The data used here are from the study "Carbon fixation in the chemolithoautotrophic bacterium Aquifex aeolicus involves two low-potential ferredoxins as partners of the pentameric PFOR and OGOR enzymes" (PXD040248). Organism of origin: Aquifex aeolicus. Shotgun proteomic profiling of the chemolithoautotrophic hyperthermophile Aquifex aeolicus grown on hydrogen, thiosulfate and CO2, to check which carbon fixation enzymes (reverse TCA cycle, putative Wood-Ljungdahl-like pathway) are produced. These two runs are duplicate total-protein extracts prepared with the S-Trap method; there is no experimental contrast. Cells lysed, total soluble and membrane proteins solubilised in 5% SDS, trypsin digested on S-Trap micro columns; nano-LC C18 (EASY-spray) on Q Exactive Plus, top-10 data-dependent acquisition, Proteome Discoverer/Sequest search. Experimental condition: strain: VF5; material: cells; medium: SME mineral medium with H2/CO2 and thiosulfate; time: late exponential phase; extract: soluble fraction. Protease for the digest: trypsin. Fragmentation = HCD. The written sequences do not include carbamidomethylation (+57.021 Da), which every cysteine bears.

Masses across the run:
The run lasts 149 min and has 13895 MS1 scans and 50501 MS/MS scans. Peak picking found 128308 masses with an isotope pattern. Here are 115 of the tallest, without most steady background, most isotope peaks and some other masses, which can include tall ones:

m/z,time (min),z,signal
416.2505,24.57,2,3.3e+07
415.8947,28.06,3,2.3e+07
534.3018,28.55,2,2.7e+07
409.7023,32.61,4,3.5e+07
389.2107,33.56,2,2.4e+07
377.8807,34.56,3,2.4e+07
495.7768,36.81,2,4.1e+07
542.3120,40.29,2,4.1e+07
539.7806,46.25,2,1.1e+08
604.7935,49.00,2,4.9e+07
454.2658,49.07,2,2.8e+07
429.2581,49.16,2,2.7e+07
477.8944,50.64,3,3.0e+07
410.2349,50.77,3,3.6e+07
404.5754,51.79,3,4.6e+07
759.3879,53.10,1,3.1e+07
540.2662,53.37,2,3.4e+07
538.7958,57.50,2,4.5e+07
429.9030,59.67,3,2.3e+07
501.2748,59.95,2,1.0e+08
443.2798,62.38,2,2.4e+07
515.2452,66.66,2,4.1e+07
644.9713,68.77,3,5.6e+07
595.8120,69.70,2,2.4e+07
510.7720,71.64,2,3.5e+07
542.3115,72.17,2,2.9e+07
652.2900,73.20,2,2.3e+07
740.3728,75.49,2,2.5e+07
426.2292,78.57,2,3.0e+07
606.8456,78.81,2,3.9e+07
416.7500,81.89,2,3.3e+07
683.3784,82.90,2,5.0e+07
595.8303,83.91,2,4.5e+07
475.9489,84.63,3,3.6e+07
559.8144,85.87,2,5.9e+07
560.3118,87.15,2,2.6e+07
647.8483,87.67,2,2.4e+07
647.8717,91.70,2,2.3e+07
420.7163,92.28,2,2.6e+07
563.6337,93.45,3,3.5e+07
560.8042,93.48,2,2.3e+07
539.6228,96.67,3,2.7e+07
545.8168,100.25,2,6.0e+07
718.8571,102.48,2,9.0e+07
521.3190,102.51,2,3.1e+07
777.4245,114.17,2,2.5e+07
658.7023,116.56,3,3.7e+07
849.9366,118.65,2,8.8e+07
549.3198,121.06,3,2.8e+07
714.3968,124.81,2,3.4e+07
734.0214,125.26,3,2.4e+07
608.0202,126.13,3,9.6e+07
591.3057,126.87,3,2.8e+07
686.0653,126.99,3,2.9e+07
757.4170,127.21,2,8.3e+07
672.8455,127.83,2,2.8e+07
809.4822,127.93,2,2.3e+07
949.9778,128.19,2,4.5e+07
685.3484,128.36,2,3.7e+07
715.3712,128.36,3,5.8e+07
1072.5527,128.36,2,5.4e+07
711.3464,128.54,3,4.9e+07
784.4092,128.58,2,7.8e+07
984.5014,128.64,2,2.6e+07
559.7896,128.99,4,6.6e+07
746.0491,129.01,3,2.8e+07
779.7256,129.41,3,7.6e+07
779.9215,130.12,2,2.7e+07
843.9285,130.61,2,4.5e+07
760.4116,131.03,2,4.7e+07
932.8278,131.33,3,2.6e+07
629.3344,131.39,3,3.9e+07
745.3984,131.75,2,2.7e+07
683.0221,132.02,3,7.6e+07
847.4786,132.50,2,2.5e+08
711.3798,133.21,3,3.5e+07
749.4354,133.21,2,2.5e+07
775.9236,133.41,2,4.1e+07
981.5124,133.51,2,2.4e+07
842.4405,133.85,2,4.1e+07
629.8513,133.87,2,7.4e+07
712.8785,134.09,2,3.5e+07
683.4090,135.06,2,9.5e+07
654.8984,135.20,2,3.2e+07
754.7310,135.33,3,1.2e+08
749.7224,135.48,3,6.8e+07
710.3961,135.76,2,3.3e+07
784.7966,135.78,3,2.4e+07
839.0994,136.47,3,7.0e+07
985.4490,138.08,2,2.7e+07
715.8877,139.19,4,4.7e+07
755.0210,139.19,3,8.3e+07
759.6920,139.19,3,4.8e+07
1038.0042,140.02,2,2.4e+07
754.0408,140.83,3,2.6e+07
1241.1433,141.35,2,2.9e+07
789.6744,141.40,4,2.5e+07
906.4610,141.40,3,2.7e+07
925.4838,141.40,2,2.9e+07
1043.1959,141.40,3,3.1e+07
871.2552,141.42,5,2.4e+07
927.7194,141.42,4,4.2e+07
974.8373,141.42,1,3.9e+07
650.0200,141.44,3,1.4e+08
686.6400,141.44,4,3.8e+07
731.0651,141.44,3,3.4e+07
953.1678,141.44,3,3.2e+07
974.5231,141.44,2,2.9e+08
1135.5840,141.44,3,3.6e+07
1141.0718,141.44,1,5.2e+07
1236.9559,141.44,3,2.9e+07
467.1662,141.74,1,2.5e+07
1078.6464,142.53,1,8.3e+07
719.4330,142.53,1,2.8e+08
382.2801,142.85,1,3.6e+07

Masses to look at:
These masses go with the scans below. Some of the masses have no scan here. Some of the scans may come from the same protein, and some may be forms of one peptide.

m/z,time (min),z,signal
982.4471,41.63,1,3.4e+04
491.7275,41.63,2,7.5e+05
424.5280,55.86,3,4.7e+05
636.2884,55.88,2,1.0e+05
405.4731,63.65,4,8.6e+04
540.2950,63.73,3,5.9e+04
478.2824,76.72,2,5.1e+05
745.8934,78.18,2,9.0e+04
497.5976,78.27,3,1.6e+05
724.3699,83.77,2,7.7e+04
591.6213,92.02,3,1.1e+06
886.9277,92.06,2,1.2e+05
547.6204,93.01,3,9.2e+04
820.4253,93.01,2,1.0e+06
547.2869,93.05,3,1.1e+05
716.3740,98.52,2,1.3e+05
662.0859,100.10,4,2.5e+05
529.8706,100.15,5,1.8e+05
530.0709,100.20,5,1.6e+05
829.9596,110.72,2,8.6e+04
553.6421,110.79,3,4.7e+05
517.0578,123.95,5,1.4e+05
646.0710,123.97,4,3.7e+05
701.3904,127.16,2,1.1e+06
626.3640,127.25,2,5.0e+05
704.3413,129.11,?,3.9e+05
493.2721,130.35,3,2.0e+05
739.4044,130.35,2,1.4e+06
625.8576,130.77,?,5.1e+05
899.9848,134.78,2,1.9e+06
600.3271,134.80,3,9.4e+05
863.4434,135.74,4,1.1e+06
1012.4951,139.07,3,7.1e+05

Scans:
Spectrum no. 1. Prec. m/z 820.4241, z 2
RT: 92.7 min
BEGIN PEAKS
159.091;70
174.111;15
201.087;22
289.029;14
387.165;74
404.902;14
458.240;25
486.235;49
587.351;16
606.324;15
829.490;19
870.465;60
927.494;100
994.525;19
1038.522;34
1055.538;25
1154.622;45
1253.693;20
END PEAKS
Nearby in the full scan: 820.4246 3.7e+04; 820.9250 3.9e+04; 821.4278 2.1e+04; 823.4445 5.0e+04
Likeliest peptide: AEWVVQGPGENAGVVK
Confidence: 90%
Not ruled out: none in contention
Ion assignments: 159.09: W immonium; 201.09: b2; 387.17: b3; 458.24: a4; 486.24: b4; 587.35: y6; 870.47: y9; 927.49: y10; 1038.52: y11-17; 1055.54: y11; 1154.62: y12; 1253.69: y13

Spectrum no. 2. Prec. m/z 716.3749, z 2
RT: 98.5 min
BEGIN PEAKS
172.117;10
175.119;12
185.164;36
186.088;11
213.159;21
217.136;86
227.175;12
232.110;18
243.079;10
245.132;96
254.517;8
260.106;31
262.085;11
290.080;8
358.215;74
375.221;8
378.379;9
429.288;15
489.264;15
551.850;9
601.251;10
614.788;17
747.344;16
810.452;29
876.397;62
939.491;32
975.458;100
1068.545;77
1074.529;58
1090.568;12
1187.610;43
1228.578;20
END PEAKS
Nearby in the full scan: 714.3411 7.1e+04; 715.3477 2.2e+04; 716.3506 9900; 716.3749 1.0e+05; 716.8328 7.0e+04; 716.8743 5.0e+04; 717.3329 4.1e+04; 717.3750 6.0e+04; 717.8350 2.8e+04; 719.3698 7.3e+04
Likeliest peptide: MLLVVEEENVEK
Confidence: 99%
Not ruled out: none in contention
Ion assignments: 185.16: internal-LV-28; 213.16: internal-LV; 217.14: a2; 227.18: internal-LL; 245.13: b2; 358.22: b3; 375.22: y3; 489.26: y4; 747.34: y6; 876.40: y7; 975.46: y8; 1074.53: y9; 1187.61: y10

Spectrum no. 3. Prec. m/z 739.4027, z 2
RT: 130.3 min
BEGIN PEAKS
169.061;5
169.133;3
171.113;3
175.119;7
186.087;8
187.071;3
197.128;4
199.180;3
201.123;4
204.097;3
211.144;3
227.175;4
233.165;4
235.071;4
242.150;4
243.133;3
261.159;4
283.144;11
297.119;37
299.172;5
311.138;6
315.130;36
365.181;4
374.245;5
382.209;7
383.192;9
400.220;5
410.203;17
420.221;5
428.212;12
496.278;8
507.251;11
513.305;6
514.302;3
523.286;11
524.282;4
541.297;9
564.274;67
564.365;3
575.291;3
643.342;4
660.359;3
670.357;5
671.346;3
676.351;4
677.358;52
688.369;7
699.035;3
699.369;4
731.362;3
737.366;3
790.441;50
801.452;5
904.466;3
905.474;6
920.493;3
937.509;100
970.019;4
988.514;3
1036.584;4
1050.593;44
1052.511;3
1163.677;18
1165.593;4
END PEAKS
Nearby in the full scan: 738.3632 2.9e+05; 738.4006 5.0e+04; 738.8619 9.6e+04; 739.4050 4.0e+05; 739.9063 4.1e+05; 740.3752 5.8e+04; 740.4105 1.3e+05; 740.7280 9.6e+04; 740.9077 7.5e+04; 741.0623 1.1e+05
Likeliest peptide: EGQLLFLIGSSTGR
Confidence: 99%
Not ruled out: none in contention
Ion assignments: 169.06: b2-18; 171.11: internal-IG; 175.12: y1; 186.09: internal-GQ; 187.07: b2; 199.18: internal-LL-28; 227.18: internal-LL; 233.17: internal-LF-28; 242.15: internal-QL; 261.16: internal-LF; 297.12: b3-18; 299.17: internal-GQL; 315.13: b3; 374.25: internal-LLF; 400.22: a4; 410.20: b4-18; 420.22: y4; 428.21: b4; 507.25: y5; 513.31: a5; 523.29: b5-18; 541.30: b5; 564.27: y6; 670.36: b6-18; 671.35: b6-17; 677.36: y7; 688.37: b6; 790.44: y8; 801.45: b7; 937.51: y9; 1050.59: y10; 1163.68: y11

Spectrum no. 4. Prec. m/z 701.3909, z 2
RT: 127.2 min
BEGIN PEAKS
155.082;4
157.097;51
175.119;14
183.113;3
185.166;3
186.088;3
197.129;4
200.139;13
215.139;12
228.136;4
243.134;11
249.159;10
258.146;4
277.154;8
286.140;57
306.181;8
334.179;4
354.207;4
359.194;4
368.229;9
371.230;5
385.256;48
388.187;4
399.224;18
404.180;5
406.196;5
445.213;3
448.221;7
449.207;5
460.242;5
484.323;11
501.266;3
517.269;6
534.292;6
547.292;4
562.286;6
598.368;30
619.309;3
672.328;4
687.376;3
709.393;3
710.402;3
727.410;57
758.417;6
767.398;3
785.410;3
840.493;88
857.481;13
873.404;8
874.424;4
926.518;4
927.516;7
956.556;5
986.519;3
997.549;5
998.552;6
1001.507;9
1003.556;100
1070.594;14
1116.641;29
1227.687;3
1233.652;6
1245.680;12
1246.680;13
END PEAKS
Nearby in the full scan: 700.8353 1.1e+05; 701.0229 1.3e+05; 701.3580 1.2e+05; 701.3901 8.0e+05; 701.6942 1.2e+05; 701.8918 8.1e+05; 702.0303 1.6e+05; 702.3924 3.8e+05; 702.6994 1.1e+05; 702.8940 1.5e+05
Likeliest peptide: GVELYLENVPLR
Confidence: 99%
Not ruled out: none in contention
Ion assignments: 157.10: b2; 175.12: y1; 197.13: internal-VP; 215.14: internal-EL-28; 243.13: internal-EL; 249.16: internal-LY-28; 258.15: a3; 277.15: internal-LY; 286.14: b3; 368.23: y3-17; 371.23: a4; 385.26: y3; 388.19: internal-ELY-18; 399.22: b4; 406.20: internal-ELY; 484.32: y4; 534.29: a5; 562.29: b5; 598.37: y5; 709.39: y6-18; 727.41: y6; 840.49: y7; 1003.56: y8; 1116.64: y9; 1245.68: y10; 1246.68: y10 isotope

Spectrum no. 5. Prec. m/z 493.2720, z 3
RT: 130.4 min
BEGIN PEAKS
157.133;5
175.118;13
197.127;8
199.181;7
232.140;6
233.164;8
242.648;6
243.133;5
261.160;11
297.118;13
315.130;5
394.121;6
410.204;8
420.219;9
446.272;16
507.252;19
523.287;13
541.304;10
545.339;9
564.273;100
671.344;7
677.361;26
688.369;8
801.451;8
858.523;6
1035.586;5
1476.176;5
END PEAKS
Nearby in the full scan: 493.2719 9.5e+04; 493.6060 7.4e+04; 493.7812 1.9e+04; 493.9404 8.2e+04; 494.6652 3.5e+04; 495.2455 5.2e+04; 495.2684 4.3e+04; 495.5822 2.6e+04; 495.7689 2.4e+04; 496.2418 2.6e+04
Same neutral mass as scan 3, in a different charge state and at about the same time. The peaks in common include that scan's b5, b6, b7, y1, y4, y5, y6 and y7.
Likeliest peptide: EGQLLFLIGSSTGR
Confidence: 99%
Not ruled out: none in contention
Ion assignments: 175.12: y1; 232.14: y2; 233.16: internal-LF-28; 261.16: internal-LF; 297.12: b3-18; 315.13: b3; 410.20: b4-18; 420.22: y4; 507.25: y5; 523.29: b5-18; 541.30: b5; 564.27: y6; 671.34: b6-17; 677.36: y7; 688.37: b6; 801.45: b7

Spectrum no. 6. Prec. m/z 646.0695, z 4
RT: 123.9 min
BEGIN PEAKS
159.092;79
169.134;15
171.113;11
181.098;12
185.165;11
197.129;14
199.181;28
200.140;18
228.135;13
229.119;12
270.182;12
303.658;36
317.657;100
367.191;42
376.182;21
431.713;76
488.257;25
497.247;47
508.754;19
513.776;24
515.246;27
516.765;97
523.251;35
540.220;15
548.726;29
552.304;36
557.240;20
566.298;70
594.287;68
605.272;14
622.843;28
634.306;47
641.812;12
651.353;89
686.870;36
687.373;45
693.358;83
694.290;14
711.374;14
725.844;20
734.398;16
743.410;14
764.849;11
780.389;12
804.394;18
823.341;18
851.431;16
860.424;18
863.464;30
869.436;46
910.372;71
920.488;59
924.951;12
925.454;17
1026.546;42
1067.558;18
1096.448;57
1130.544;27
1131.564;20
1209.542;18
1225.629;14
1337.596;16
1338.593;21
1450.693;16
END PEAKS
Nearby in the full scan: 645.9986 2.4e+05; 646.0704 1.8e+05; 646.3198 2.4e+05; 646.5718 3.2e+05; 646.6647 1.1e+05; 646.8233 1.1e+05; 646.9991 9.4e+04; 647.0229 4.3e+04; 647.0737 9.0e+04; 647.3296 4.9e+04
Likeliest peptide: REPNHVELGVLGALWSEHCSYK
Confidence: 99%
Not ruled out: none in contention
Ion assignments: 159.09: W immonium; 171.11: internal-LG; 229.12: internal-VE; 270.18: internal-LGV; 317.66: b5^2; 367.19: b6^2; 431.71: b7^2; 488.26: b8^2; 497.25: b4; 516.77: b9^2; 540.22: internal-WSEH; 548.73: y8^2; 557.24: y4; 566.30: b10^2; 605.27: y9^2; 622.84: b11^2; 634.31: b5; 641.81: prec-17^4; 651.35: b12^2; 686.87: b13^2; 687.37: b13^2 isotope; 725.84: y12^2; 743.41: b14^2; 823.34: y6; 851.43: y15-18^2; 860.42: y15^2; 910.37: y7; 924.95: y16^2; 925.45: y16^2 isotope; 1096.45: y8; 1209.54: y9; 1337.60: y11; 1338.59: y11 isotope; 1450.69: y12
Apparently also in the isolation window: AKEADPVSAFGGIVAFNDK (3+, m/z 646.00): 200.14: b2; 376.18: y3; 515.25: b5; 523.25: y4; 594.29: y5; 693.36: y6; 863.46: y8; 869.44: b9; 920.49: y9; 1067.56: y10; 1130.54: b12; 1225.63: y12

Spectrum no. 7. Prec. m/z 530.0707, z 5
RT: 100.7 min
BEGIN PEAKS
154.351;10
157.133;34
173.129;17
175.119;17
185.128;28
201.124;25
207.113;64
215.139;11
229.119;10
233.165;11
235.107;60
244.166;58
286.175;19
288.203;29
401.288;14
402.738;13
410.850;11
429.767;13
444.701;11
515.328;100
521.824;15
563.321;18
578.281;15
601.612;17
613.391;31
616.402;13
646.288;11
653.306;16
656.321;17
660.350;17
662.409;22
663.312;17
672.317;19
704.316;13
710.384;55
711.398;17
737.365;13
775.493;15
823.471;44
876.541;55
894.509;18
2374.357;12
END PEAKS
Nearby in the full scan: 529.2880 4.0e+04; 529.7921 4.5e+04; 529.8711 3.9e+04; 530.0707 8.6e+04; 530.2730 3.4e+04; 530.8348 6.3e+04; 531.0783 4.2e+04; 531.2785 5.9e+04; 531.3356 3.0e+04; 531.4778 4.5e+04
Likeliest peptide: VESHNHPSYIEPFHGAATGVGGIIR at M+1
Confidence: 90%
Not ruled out: none in contention
Ion assignments: 175.12: y1; 201.12: a2; 229.12: b2; 288.20: y2; 401.29: y3; 444.70: b8^2; 515.33: y5; 601.61: b16^3; 704.32: b6

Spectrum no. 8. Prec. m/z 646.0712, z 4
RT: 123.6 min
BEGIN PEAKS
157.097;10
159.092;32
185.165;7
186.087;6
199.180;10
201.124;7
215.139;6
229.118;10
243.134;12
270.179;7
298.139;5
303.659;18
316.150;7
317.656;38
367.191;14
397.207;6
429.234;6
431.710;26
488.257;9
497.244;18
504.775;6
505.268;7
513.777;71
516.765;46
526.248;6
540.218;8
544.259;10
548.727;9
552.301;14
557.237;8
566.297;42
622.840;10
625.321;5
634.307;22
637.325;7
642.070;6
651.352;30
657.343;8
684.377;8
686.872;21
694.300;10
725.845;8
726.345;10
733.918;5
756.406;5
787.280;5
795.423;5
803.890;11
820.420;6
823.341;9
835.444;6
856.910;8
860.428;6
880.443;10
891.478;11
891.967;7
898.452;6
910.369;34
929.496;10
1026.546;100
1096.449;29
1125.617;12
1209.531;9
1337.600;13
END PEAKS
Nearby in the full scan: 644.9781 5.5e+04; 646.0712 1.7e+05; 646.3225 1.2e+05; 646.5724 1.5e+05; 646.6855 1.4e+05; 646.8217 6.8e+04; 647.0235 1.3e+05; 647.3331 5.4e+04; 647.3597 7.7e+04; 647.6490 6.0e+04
Same precursor as scan 6 and at about the same time. Shared peaks include that scan's y6, y7, y8, y8^2, y9, y11, y12^2 and y15^2.
Likeliest peptide: REPNHVELGVLGALWSEHCSYK
Confidence: 99%
Not ruled out: none in contention
Ion assignments: 157.10: internal-GV; 159.09: W immonium; 201.12: internal-VE-28; 215.14: internal-EL-28; 229.12: internal-VE; 243.13: internal-EL; 270.18: internal-LGV; 317.66: b5^2; 367.19: b6^2; 397.21: y3; 431.71: b7^2; 488.26: b8^2; 497.24: b4; 516.77: b9^2; 540.22: y4-17; 548.73: y8^2; 557.24: y4; 566.30: b10^2; 622.84: b11^2; 634.31: b5; 651.35: b12^2; 686.87: b13^2; 694.30: y5; 725.85: y12^2; 726.35: y12^2 isotope; 803.89: y14^2; 823.34: y6; 860.43: y15^2; 910.37: y7; 1096.45: y8; 1209.53: y9; 1337.60: y11

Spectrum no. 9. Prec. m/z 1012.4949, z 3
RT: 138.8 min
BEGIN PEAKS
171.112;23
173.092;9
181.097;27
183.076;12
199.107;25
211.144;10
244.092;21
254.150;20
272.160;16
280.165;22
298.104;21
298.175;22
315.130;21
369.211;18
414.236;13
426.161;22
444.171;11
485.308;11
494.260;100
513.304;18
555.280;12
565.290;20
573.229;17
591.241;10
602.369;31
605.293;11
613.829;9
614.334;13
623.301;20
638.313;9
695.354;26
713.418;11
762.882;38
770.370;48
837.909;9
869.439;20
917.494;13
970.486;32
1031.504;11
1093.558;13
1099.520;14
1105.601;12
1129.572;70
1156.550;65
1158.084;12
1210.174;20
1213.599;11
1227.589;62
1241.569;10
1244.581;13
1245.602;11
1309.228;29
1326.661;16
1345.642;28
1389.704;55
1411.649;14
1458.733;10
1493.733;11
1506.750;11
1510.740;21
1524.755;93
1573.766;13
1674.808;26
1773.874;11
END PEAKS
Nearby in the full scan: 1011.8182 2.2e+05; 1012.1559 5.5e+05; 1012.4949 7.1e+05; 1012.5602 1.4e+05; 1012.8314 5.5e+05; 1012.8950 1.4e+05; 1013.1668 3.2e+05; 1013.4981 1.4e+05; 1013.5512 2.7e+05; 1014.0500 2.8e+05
Likeliest peptide: GVVSGISFYGNCIGVPTVAGETVFEPSYK at M+1
Confidence: 75%
Not ruled out: GVVSGISFYGN(deam)CIGVPTVAGETVFEPSYK, probability 10%
A deamidated peptide is hard to tell from a heavier isotope of the unmodified one.
Ion assignments, taking the likeliest candidate: 171.11: internal-GI; 199.11: y3^2; 254.15: internal-GVP; 272.16: internal-TVA; 280.17: internal-VPT-18; 298.18: internal-VPT; 369.21: internal-PTVA; 485.31: a6; 494.26: y4; 513.30: b6; 555.28: internal-PTVAGE; 605.29: y5-18; 623.30: y5; 762.88: y14^2; 770.37: y6; 869.44: y7; 970.49: y8; 1099.52: y9; 1156.55: y10; 1227.59: y11; 1241.57: b12; 1326.66: y12; 1506.75: y14-18; 1510.74: b15; 1524.76: y14

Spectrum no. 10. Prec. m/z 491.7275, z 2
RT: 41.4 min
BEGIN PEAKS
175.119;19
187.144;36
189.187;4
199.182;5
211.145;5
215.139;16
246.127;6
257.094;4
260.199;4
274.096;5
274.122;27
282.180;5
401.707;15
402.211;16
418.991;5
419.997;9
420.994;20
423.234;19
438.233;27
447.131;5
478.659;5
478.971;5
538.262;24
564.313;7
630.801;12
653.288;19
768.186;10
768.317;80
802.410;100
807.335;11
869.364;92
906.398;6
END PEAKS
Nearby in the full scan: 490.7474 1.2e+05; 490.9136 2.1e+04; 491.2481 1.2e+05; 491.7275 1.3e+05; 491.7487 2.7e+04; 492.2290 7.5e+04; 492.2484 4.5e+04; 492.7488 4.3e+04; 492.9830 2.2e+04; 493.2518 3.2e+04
Likeliest peptide: ITDDDTFR
Confidence: 99%
Not ruled out: none in contention
Ion assignments: 175.12: y1; 187.14: a2; 215.14: b2; 423.23: y3; 538.26: y4; 653.29: y5; 768.32: y6; 869.36: y7

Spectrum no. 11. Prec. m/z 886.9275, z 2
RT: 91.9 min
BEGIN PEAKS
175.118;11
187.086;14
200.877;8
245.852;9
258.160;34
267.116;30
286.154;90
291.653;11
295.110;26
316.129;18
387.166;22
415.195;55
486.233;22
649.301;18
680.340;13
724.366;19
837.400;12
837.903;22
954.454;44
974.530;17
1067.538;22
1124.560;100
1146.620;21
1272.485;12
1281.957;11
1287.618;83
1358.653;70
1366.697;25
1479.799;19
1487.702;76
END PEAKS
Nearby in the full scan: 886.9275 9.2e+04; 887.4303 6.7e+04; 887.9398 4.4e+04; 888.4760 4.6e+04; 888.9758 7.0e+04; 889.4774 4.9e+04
Likeliest peptide: VWEAYGLTEEEYRK
Confidence: 99%
Not ruled out: none in contention
Ion assignments: 258.16: a2; 286.15: b2; 316.13: internal-WE; 387.17: internal-WEA; 415.20: b3; 486.23: b4; 649.30: b5; 724.37: y5; 837.40: y13^2; 837.90: y13^2 isotope; 954.45: y7; 1067.54: y8; 1124.56: y9; 1287.62: y10; 1358.65: y11; 1487.70: y12

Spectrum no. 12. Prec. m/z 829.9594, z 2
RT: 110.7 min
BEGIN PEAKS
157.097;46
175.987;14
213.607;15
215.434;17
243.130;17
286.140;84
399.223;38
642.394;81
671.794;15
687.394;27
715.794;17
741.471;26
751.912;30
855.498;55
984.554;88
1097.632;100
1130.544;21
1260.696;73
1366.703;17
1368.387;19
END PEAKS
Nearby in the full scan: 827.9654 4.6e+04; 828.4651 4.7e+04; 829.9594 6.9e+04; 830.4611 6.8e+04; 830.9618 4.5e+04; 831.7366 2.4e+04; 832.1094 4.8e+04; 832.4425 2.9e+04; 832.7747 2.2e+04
Against scan 4, this peptide measures about 257.14 Da heavier. Shared peaks include scan 4's b2, b3 and b4. Moved by the same mass: scan 4's y3 to 642.39 (y5 here), y4 to 741.47 (y6 here), y5 to 855.50 (y7 here), y6 to 984.55 (y8 here), y7 to 1097.63 (y9 here).
Likeliest peptide: GVELYLENVPLREK
Confidence: 99%
Not ruled out: none in contention
Ion assignments: 157.10: b2; 286.14: b3; 399.22: b4; 642.39: y5; 687.39: y11^2; 741.47: y6; 751.91: y12^2; 855.50: y7; 984.55: y8; 1097.63: y9; 1260.70: y10

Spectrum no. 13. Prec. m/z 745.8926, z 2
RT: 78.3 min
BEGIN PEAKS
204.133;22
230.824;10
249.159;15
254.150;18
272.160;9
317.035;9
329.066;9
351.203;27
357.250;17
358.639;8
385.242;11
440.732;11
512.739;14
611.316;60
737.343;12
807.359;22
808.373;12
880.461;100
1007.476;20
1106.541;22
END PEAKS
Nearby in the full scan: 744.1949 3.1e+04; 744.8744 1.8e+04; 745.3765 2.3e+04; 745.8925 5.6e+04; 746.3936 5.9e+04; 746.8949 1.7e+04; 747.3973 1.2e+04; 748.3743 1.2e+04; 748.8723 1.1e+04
Likeliest peptide: RPNVQIGDPYFGK
Confidence: 90%
Not ruled out: none in contention
Ion assignments: 204.13: y2; 351.20: y3; 440.73: b8^2; 611.32: y5; 880.46: b8; 1007.48: y9-17; 1106.54: y10-17

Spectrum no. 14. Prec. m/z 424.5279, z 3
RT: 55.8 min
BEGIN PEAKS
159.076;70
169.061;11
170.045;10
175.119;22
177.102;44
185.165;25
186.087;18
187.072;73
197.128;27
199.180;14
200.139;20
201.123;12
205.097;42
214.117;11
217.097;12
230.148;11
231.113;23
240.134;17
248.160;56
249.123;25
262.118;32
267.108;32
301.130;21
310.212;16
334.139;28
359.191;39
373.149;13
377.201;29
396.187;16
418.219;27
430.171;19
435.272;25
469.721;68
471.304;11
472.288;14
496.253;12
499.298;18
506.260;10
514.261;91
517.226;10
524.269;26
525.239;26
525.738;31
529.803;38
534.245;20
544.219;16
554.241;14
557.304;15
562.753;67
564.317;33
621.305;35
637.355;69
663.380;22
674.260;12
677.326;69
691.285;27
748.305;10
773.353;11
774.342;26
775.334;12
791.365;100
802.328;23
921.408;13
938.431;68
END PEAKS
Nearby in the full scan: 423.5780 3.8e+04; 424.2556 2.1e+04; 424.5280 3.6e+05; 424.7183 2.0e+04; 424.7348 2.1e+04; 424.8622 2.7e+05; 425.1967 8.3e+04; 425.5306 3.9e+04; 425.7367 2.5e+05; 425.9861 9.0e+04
Likeliest peptide: FGEFNYHETK
Confidence: 99%
Not ruled out: none in contention
Ion assignments: 159.08: internal-GE-28; 169.06: internal-GE-18; 177.10: a2; 187.07: internal-GE; 205.10: b2; 230.15: y2-18; 248.16: y2; 249.12: y4-17^2; 262.12: internal-FN; 267.11: internal-HE; 301.13: internal-YH; 334.14: b3; 359.19: y3-18; 377.20: y3; 396.19: y6^2; 430.17: internal-YHE; 469.72: y7^2; 496.25: y4-18; 514.26: y4; 525.24: y8-18^2; 525.74: y8-18^2 isotope; 534.25: y8^2; 562.75: y9^2; 677.33: y5; 773.35: y6-18; 774.34: y6-17; 791.37: y6; 921.41: y7-17; 938.43: y7

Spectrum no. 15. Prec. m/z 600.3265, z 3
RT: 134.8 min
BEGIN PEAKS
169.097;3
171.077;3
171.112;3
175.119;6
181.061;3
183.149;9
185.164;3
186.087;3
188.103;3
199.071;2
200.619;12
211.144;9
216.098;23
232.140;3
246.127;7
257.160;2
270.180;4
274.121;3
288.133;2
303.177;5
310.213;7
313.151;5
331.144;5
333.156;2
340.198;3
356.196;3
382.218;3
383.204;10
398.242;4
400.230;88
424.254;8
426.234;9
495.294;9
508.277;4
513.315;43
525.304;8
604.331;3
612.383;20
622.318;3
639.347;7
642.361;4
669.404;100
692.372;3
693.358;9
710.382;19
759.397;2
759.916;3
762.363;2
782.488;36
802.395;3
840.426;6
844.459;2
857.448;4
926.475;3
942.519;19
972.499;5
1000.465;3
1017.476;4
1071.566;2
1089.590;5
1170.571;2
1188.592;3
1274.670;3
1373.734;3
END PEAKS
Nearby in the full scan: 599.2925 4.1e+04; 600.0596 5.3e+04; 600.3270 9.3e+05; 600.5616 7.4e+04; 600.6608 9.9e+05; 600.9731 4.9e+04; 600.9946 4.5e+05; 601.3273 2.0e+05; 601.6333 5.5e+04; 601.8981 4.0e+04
Likeliest peptide: TNPLVNAFCLGVIPAGR
Confidence: 98%
Not ruled out: none in contention
Ion assignments: 169.10: internal-PA; 171.11: internal-LG; 175.12: y1; 183.15: internal-PL-28; 186.09: internal-NA; 188.10: a2; 199.07: b2-17; 200.62: y4^2; 211.14: internal-PL; 216.10: b2; 232.14: y2; 246.13: internal-CL-28; 257.16: y5^2; 270.18: internal-LGV; 274.12: internal-CL; 303.18: y3; 310.21: internal-PLV; 313.15: b3; 331.14: internal-CLG; 333.16: internal-NAF; 382.22: y4-18; 383.20: y4-17; 398.24: a4; 400.23: y4; 424.25: internal-NPLV; 426.23: b4; 495.29: internal-PLVNA; 508.28: b5-17; 513.32: y5; 525.30: b5; 612.38: y6; 622.32: b6-17; 639.35: b6; 642.36: internal-PLVNAF; 669.40: y7; 692.37: b7-18; 693.36: b7-17; 710.38: b7; 782.49: y8; 840.43: b8-17; 857.45: b8; 942.52: y9; 1017.48: b9; 1089.59: y10; 1170.57: b11-17; 1274.67: y12; 1373.73: y13

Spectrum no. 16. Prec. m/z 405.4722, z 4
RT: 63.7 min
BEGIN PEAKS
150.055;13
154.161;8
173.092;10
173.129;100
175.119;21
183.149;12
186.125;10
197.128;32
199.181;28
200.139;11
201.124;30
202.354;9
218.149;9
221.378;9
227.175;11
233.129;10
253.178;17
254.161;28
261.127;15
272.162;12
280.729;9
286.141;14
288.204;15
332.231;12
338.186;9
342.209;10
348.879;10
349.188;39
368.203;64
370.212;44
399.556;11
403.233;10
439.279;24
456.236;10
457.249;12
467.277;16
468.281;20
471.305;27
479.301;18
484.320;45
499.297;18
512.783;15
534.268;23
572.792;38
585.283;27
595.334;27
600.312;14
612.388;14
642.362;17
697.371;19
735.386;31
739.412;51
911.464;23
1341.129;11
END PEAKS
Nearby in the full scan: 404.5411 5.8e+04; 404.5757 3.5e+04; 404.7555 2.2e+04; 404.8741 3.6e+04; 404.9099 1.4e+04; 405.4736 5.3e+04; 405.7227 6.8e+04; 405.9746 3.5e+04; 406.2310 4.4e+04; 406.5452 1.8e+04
Relative to scan 13, the neutral mass is about 128.09 Da heavier. Moved by the same mass: scan 13's y2 to 332.23 (y3 here), y3 to 479.30 (y4 here), y5 to 739.41 (y6 here).
Likeliest peptide: RPNVQIGDPYFGKK
Confidence: 99%
Not ruled out: none in contention
Ion assignments: 254.16: b2; 286.14: internal-IGD; 332.23: y3; 368.20: b3; 370.21: y6^2; 439.28: a4; 456.24: y8^2; 467.28: b4; 479.30: y4; 512.78: y9^2; 595.33: b5; 642.36: y5; 739.41: y6; 911.46: y8

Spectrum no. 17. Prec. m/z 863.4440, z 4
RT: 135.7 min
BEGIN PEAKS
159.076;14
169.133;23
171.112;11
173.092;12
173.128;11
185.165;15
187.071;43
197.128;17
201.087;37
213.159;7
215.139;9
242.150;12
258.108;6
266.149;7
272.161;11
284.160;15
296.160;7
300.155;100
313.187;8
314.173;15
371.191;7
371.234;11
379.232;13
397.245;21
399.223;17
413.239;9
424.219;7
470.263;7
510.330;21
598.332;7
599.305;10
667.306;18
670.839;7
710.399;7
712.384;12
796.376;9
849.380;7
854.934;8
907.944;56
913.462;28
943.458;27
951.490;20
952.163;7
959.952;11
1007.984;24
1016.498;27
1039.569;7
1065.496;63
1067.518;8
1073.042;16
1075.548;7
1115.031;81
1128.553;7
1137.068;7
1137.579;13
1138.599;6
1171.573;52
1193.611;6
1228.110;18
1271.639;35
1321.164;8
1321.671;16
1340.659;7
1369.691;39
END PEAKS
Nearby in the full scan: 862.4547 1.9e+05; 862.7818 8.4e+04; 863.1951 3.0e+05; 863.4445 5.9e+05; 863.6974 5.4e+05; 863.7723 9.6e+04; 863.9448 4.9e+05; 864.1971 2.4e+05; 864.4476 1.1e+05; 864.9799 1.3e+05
Likeliest peptide: GELVAELPVSLIVDEAPVYDRPYKEPEYMK at M+1
Confidence: 99%
Not ruled out: none in contention
Ion assignments: 159.08: a2; 169.13: internal-PV-28; 171.11: internal-VA; 173.09: internal-AE-28; 185.17: internal-LV-28; 187.07: b2; 197.13: internal-PV; 201.09: internal-AE; 213.16: internal-LV; 266.15: internal-PVS-18; 272.16: a3; 284.16: internal-PVS; 296.16: internal-AEL-18; 300.16: b3; 314.17: internal-AEL; 397.25: internal-LPVS; 399.22: b4; 413.24: internal-ELVA; 470.26: b5; 510.33: internal-PVSLI; 599.31: b6; 667.31: y5; 670.84: y10^2; 712.38: b7; 907.94: y14^2; 913.46: y23^3; 943.46: y15^2; 1007.98: y16^2; 1065.50: y17^2; 1115.03: y18^2; 1171.57: y19^2; 1228.11: y20^2; 1271.64: y21^2; 1321.16: y22^2; 1321.67: y22^2 isotope; 1340.66: y10; 1369.69: y23^2

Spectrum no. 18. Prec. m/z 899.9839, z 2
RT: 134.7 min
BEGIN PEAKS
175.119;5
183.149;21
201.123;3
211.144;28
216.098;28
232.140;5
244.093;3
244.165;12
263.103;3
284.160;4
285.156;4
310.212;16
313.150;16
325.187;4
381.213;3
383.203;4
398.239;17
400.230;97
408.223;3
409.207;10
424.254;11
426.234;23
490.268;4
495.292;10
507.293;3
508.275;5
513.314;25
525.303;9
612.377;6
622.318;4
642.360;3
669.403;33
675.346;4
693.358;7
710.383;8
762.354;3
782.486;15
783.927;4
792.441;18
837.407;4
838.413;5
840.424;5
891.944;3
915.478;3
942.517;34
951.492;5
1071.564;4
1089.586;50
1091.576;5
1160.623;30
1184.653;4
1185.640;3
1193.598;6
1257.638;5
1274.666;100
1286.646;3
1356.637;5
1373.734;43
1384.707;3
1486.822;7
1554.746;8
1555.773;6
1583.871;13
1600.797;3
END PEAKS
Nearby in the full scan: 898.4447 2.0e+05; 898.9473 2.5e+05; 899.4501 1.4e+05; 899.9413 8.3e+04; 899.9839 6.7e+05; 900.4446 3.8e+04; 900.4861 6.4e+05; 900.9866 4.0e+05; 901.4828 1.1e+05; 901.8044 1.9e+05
Same neutral mass as scan 15, in a different charge state and at about the same time. The peaks in common include that scan's y5, y6, y7, y8, y9, y10, y12 and y13.
Likeliest peptide: TNPLVNAFCLGVIPAGR
Confidence: 98%
Not ruled out: none in contention
Ion assignments: 175.12: y1; 183.15: internal-PL-28; 211.14: internal-PL; 216.10: b2; 232.14: y2; 285.16: a3; 310.21: internal-PLV; 313.15: b3; 325.19: internal-NPL; 383.20: y4-17; 398.24: a4; 400.23: y4; 408.22: b4-18; 409.21: b4-17; 424.25: internal-NPLV; 426.23: b4; 495.29: internal-PLVNA; 507.29: b5-18; 508.28: b5-17; 513.31: y5; 525.30: b5; 612.38: y6; 622.32: b6-17; 642.36: internal-PLVNAF; 669.40: y7; 693.36: b7-17; 710.38: b7; 782.49: y8; 783.93: y15-17^2; 792.44: y15^2; 840.42: b8-17; 942.52: y9; 1089.59: y10; 1160.62: y11; 1257.64: y12-17; 1274.67: y12; 1286.65: b12; 1373.73: y13; 1486.82: y14; 1583.87: y15

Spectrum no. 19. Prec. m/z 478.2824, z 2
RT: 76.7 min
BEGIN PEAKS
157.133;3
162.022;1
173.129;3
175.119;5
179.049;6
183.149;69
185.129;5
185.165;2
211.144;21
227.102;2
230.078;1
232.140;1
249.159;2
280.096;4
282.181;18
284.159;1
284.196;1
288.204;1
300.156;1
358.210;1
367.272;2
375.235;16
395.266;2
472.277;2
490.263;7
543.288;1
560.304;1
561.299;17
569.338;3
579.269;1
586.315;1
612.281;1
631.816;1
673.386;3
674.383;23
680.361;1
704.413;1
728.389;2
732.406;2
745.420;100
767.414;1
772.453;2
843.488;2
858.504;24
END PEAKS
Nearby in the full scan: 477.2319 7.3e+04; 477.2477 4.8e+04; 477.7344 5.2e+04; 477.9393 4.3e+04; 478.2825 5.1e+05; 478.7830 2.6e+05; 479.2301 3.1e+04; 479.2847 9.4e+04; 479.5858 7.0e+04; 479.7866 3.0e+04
Likeliest peptide: PIALADSLR
Confidence: 99%
Not ruled out: none in contention
Ion assignments: 157.13: internal-IA-28; 175.12: y1; 183.15: a2; 185.13: internal-IA; 211.14: b2; 282.18: b3; 288.20: y2; 300.16: internal-LAD; 358.21: y3-17; 367.27: a4; 375.24: y3; 395.27: b4; 490.26: y4; 543.29: y5-18; 561.30: y5; 674.38: y6; 728.39: y7-17; 745.42: y7; 858.50: y8

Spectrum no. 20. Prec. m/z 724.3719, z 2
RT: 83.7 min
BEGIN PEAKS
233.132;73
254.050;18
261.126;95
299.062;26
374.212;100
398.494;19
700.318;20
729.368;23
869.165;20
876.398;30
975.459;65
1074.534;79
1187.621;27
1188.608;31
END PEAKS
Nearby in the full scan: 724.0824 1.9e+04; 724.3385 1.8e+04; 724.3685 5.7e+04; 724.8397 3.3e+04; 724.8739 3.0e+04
Compared with scan 2, the neutral mass is about 15.99 Da heavier. The peaks in common include scan 2's y7, y8, y9 and y10. Shifted by that mass: scan 2's b2 to 261.13, b3 to 374.21.
Likeliest peptide: M(ox)LLVVEEENVEK
Confidence: 90%
Not ruled out: none in contention
Ion assignments: 233.13: a2; 261.13: b2; 374.21: b3; 876.40: y7; 975.46: y8; 1074.53: y9; 1187.62: y10

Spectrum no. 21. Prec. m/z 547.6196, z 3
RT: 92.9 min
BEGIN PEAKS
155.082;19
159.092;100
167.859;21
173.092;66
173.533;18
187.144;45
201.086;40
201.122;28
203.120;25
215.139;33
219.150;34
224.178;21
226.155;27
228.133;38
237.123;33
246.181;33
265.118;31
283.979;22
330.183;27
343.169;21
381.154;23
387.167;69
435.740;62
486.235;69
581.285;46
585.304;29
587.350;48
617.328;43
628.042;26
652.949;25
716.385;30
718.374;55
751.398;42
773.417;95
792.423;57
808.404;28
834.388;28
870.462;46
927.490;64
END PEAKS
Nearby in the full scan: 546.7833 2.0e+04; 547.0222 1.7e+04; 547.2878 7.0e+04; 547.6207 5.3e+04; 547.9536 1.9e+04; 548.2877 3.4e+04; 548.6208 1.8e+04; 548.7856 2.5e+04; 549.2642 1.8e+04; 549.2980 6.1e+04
Likeliest peptide: AEWVVQGPGENAGVVK at M+1
Confidence: 99%
Not ruled out: none in contention
Ion assignments: 155.08: internal-GP; 159.09: W immonium; 173.09: a2; 201.09: b2; 228.13: internal-VQ; 246.18: y2; 387.17: b3; 435.74: y9^2; 486.24: b4; 585.30: b5; 587.35: y6; 773.42: y8; 870.46: y9; 927.49: y10

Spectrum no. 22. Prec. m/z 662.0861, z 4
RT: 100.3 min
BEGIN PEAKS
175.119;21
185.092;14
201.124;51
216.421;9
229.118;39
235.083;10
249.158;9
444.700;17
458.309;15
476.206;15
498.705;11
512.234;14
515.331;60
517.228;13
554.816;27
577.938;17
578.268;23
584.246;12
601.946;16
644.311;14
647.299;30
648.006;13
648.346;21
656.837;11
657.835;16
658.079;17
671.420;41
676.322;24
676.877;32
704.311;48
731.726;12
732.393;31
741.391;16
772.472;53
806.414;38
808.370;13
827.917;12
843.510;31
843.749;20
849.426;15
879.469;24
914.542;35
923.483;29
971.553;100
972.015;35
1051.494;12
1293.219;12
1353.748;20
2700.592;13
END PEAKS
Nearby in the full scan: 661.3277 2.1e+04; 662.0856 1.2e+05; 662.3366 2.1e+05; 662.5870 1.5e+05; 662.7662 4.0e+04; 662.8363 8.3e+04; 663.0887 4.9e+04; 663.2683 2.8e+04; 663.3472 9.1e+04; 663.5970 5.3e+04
Likeliest peptide: VESHNHPSYIEPFHGAATGVGGIIR
Confidence: 99%
Not ruled out: none in contention
Ion assignments: 175.12: y1; 185.09: internal-PS; 201.12: a2; 229.12: b2; 444.70: b8^2; 458.31: y4; 515.33: y5; 517.23: b9-18^2; 554.82: y12^2; 577.94: b15^3; 578.27: b15^3 isotope; 647.30: b11^2; 648.01: y19^3; 648.35: y19^3 isotope; 657.84: prec-17^4; 671.42: y7; 676.32: a6; 676.88: y14^2; 704.31: b6; 732.39: y15-18^2; 741.39: y15^2; 772.47: y8; 806.41: y23^3; 843.51: y9; 849.43: y24^3; 879.47: y17^2; 914.54: y10; 971.55: y11

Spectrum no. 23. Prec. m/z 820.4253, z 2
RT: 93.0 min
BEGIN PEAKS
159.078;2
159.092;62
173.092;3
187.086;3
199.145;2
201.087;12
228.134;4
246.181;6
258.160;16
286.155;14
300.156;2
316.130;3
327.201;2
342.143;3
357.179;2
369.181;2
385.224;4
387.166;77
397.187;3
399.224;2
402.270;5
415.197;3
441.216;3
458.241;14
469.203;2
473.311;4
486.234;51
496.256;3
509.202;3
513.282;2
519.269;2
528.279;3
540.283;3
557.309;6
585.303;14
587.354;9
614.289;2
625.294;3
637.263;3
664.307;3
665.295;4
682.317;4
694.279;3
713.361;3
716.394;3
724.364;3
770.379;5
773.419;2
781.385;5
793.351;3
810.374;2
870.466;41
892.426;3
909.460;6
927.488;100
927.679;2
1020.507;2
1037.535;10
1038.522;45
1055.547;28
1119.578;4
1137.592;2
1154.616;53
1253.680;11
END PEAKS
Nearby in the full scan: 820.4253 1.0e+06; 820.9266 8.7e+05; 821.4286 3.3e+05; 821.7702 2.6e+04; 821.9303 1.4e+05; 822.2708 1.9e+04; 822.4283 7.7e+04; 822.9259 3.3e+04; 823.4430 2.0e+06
The same precursor as scan 1 and at about the same time. The peaks in common include that scan's b3, b4, y6, y9, y10, y11, y12 and y13.
Likeliest peptide: AEWVVQGPGENAGVVK
Confidence: 99%
Not ruled out: none in contention
Ion assignments: 159.09: W immonium; 173.09: a2; 199.15: internal-VV; 201.09: b2; 228.13: internal-VQ; 246.18: y2; 258.16: internal-WV-28; 286.16: internal-WV; 316.13: internal-EW; 327.20: internal-VVQ; 385.22: internal-WVV; 387.17: b3; 397.19: internal-EWV-18; 402.27: y4; 415.20: internal-EWV; 458.24: a4; 469.20: internal-PGENA; 473.31: y5; 486.23: b4; 513.28: internal-WVVQ; 519.27: y11-18^2; 528.28: y11^2; 557.31: a5; 585.30: b5; 587.35: y6; 713.36: b6; 716.39: y7; 770.38: b7; 773.42: y8; 870.47: y9; 927.49: y10; 1037.54: y11-18; 1038.52: y11-17; 1055.55: y11; 1137.59: y12-17; 1154.62: y12; 1253.68: y13

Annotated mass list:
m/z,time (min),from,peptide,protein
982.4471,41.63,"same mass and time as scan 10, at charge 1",ITDDDTFR,purL
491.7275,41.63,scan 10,ITDDDTFR,purL
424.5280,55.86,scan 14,FGEFNYHETK,purL
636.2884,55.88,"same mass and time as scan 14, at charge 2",FGEFNYHETK,purL
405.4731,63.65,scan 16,RPNVQIGDPYFGKK,purL
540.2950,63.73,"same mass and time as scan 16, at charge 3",RPNVQIGDPYFGKK,purL
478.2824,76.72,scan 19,PIALADSLR,purL
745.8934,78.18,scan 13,RPNVQIGDPYFGK,purL
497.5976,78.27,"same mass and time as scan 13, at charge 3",RPNVQIGDPYFGK,purL
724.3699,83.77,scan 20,M(ox)LLVVEEENVEK,purL
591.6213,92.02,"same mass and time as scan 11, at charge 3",VWEAYGLTEEEYRK,purL
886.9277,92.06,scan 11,VWEAYGLTEEEYRK,purL
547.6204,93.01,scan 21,AEWVVQGPGENAGVVK at M+1,purL
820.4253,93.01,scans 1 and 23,AEWVVQGPGENAGVVK,purL
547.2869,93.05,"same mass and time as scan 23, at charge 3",AEWVVQGPGENAGVVK,purL
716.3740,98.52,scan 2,MLLVVEEENVEK,purL
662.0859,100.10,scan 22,VESHNHPSYIEPFHGAATGVGGIIR,purL
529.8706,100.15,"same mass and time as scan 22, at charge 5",VESHNHPSYIEPFHGAATGVGGIIR,purL
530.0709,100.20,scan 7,VESHNHPSYIEPFHGAATGVGGIIR at M+1,purL
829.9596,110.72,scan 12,GVELYLENVPLREK,purL
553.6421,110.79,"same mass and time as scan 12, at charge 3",GVELYLENVPLREK,purL
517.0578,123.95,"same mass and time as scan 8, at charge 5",REPNHVELGVLGALWSEHCSYK,purL
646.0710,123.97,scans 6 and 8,REPNHVELGVLGALWSEHCSYK,purL
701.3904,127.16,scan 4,GVELYLENVPLR,purL
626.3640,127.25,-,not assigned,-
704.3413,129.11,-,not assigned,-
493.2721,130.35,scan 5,EGQLLFLIGSSTGR,purL
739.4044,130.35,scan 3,EGQLLFLIGSSTGR,purL
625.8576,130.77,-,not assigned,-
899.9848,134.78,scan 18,TNPLVNAFCLGVIPAGR,purL
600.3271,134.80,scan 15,TNPLVNAFCLGVIPAGR,purL
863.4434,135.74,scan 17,GELVAELPVSLIVDEAPVYDRPYKEPEYMK at M+1,purL
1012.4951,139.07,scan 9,GVVSGISFYGNCIGVPTVAGETVFEPSYK at M+1 (uncertain),purL

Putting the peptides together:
- Scans 1, 2, 3, 4, 5, 6, 7, 8, 9, 10, 11, 12, 13, 14, 15, 16, 17, 18, 19, 20, 21, 22 and 23: 16 peptides of Phosphoribosylformylglycinamidine synthase subunit PurL (purL, O67691). These scans cover residues 4-17, 24-45, 58-73, 84-108, 117-135, 140-185, 194-207, 228-241, 280-293, 309-320, 338-345 and 350-379 of its 745 residues.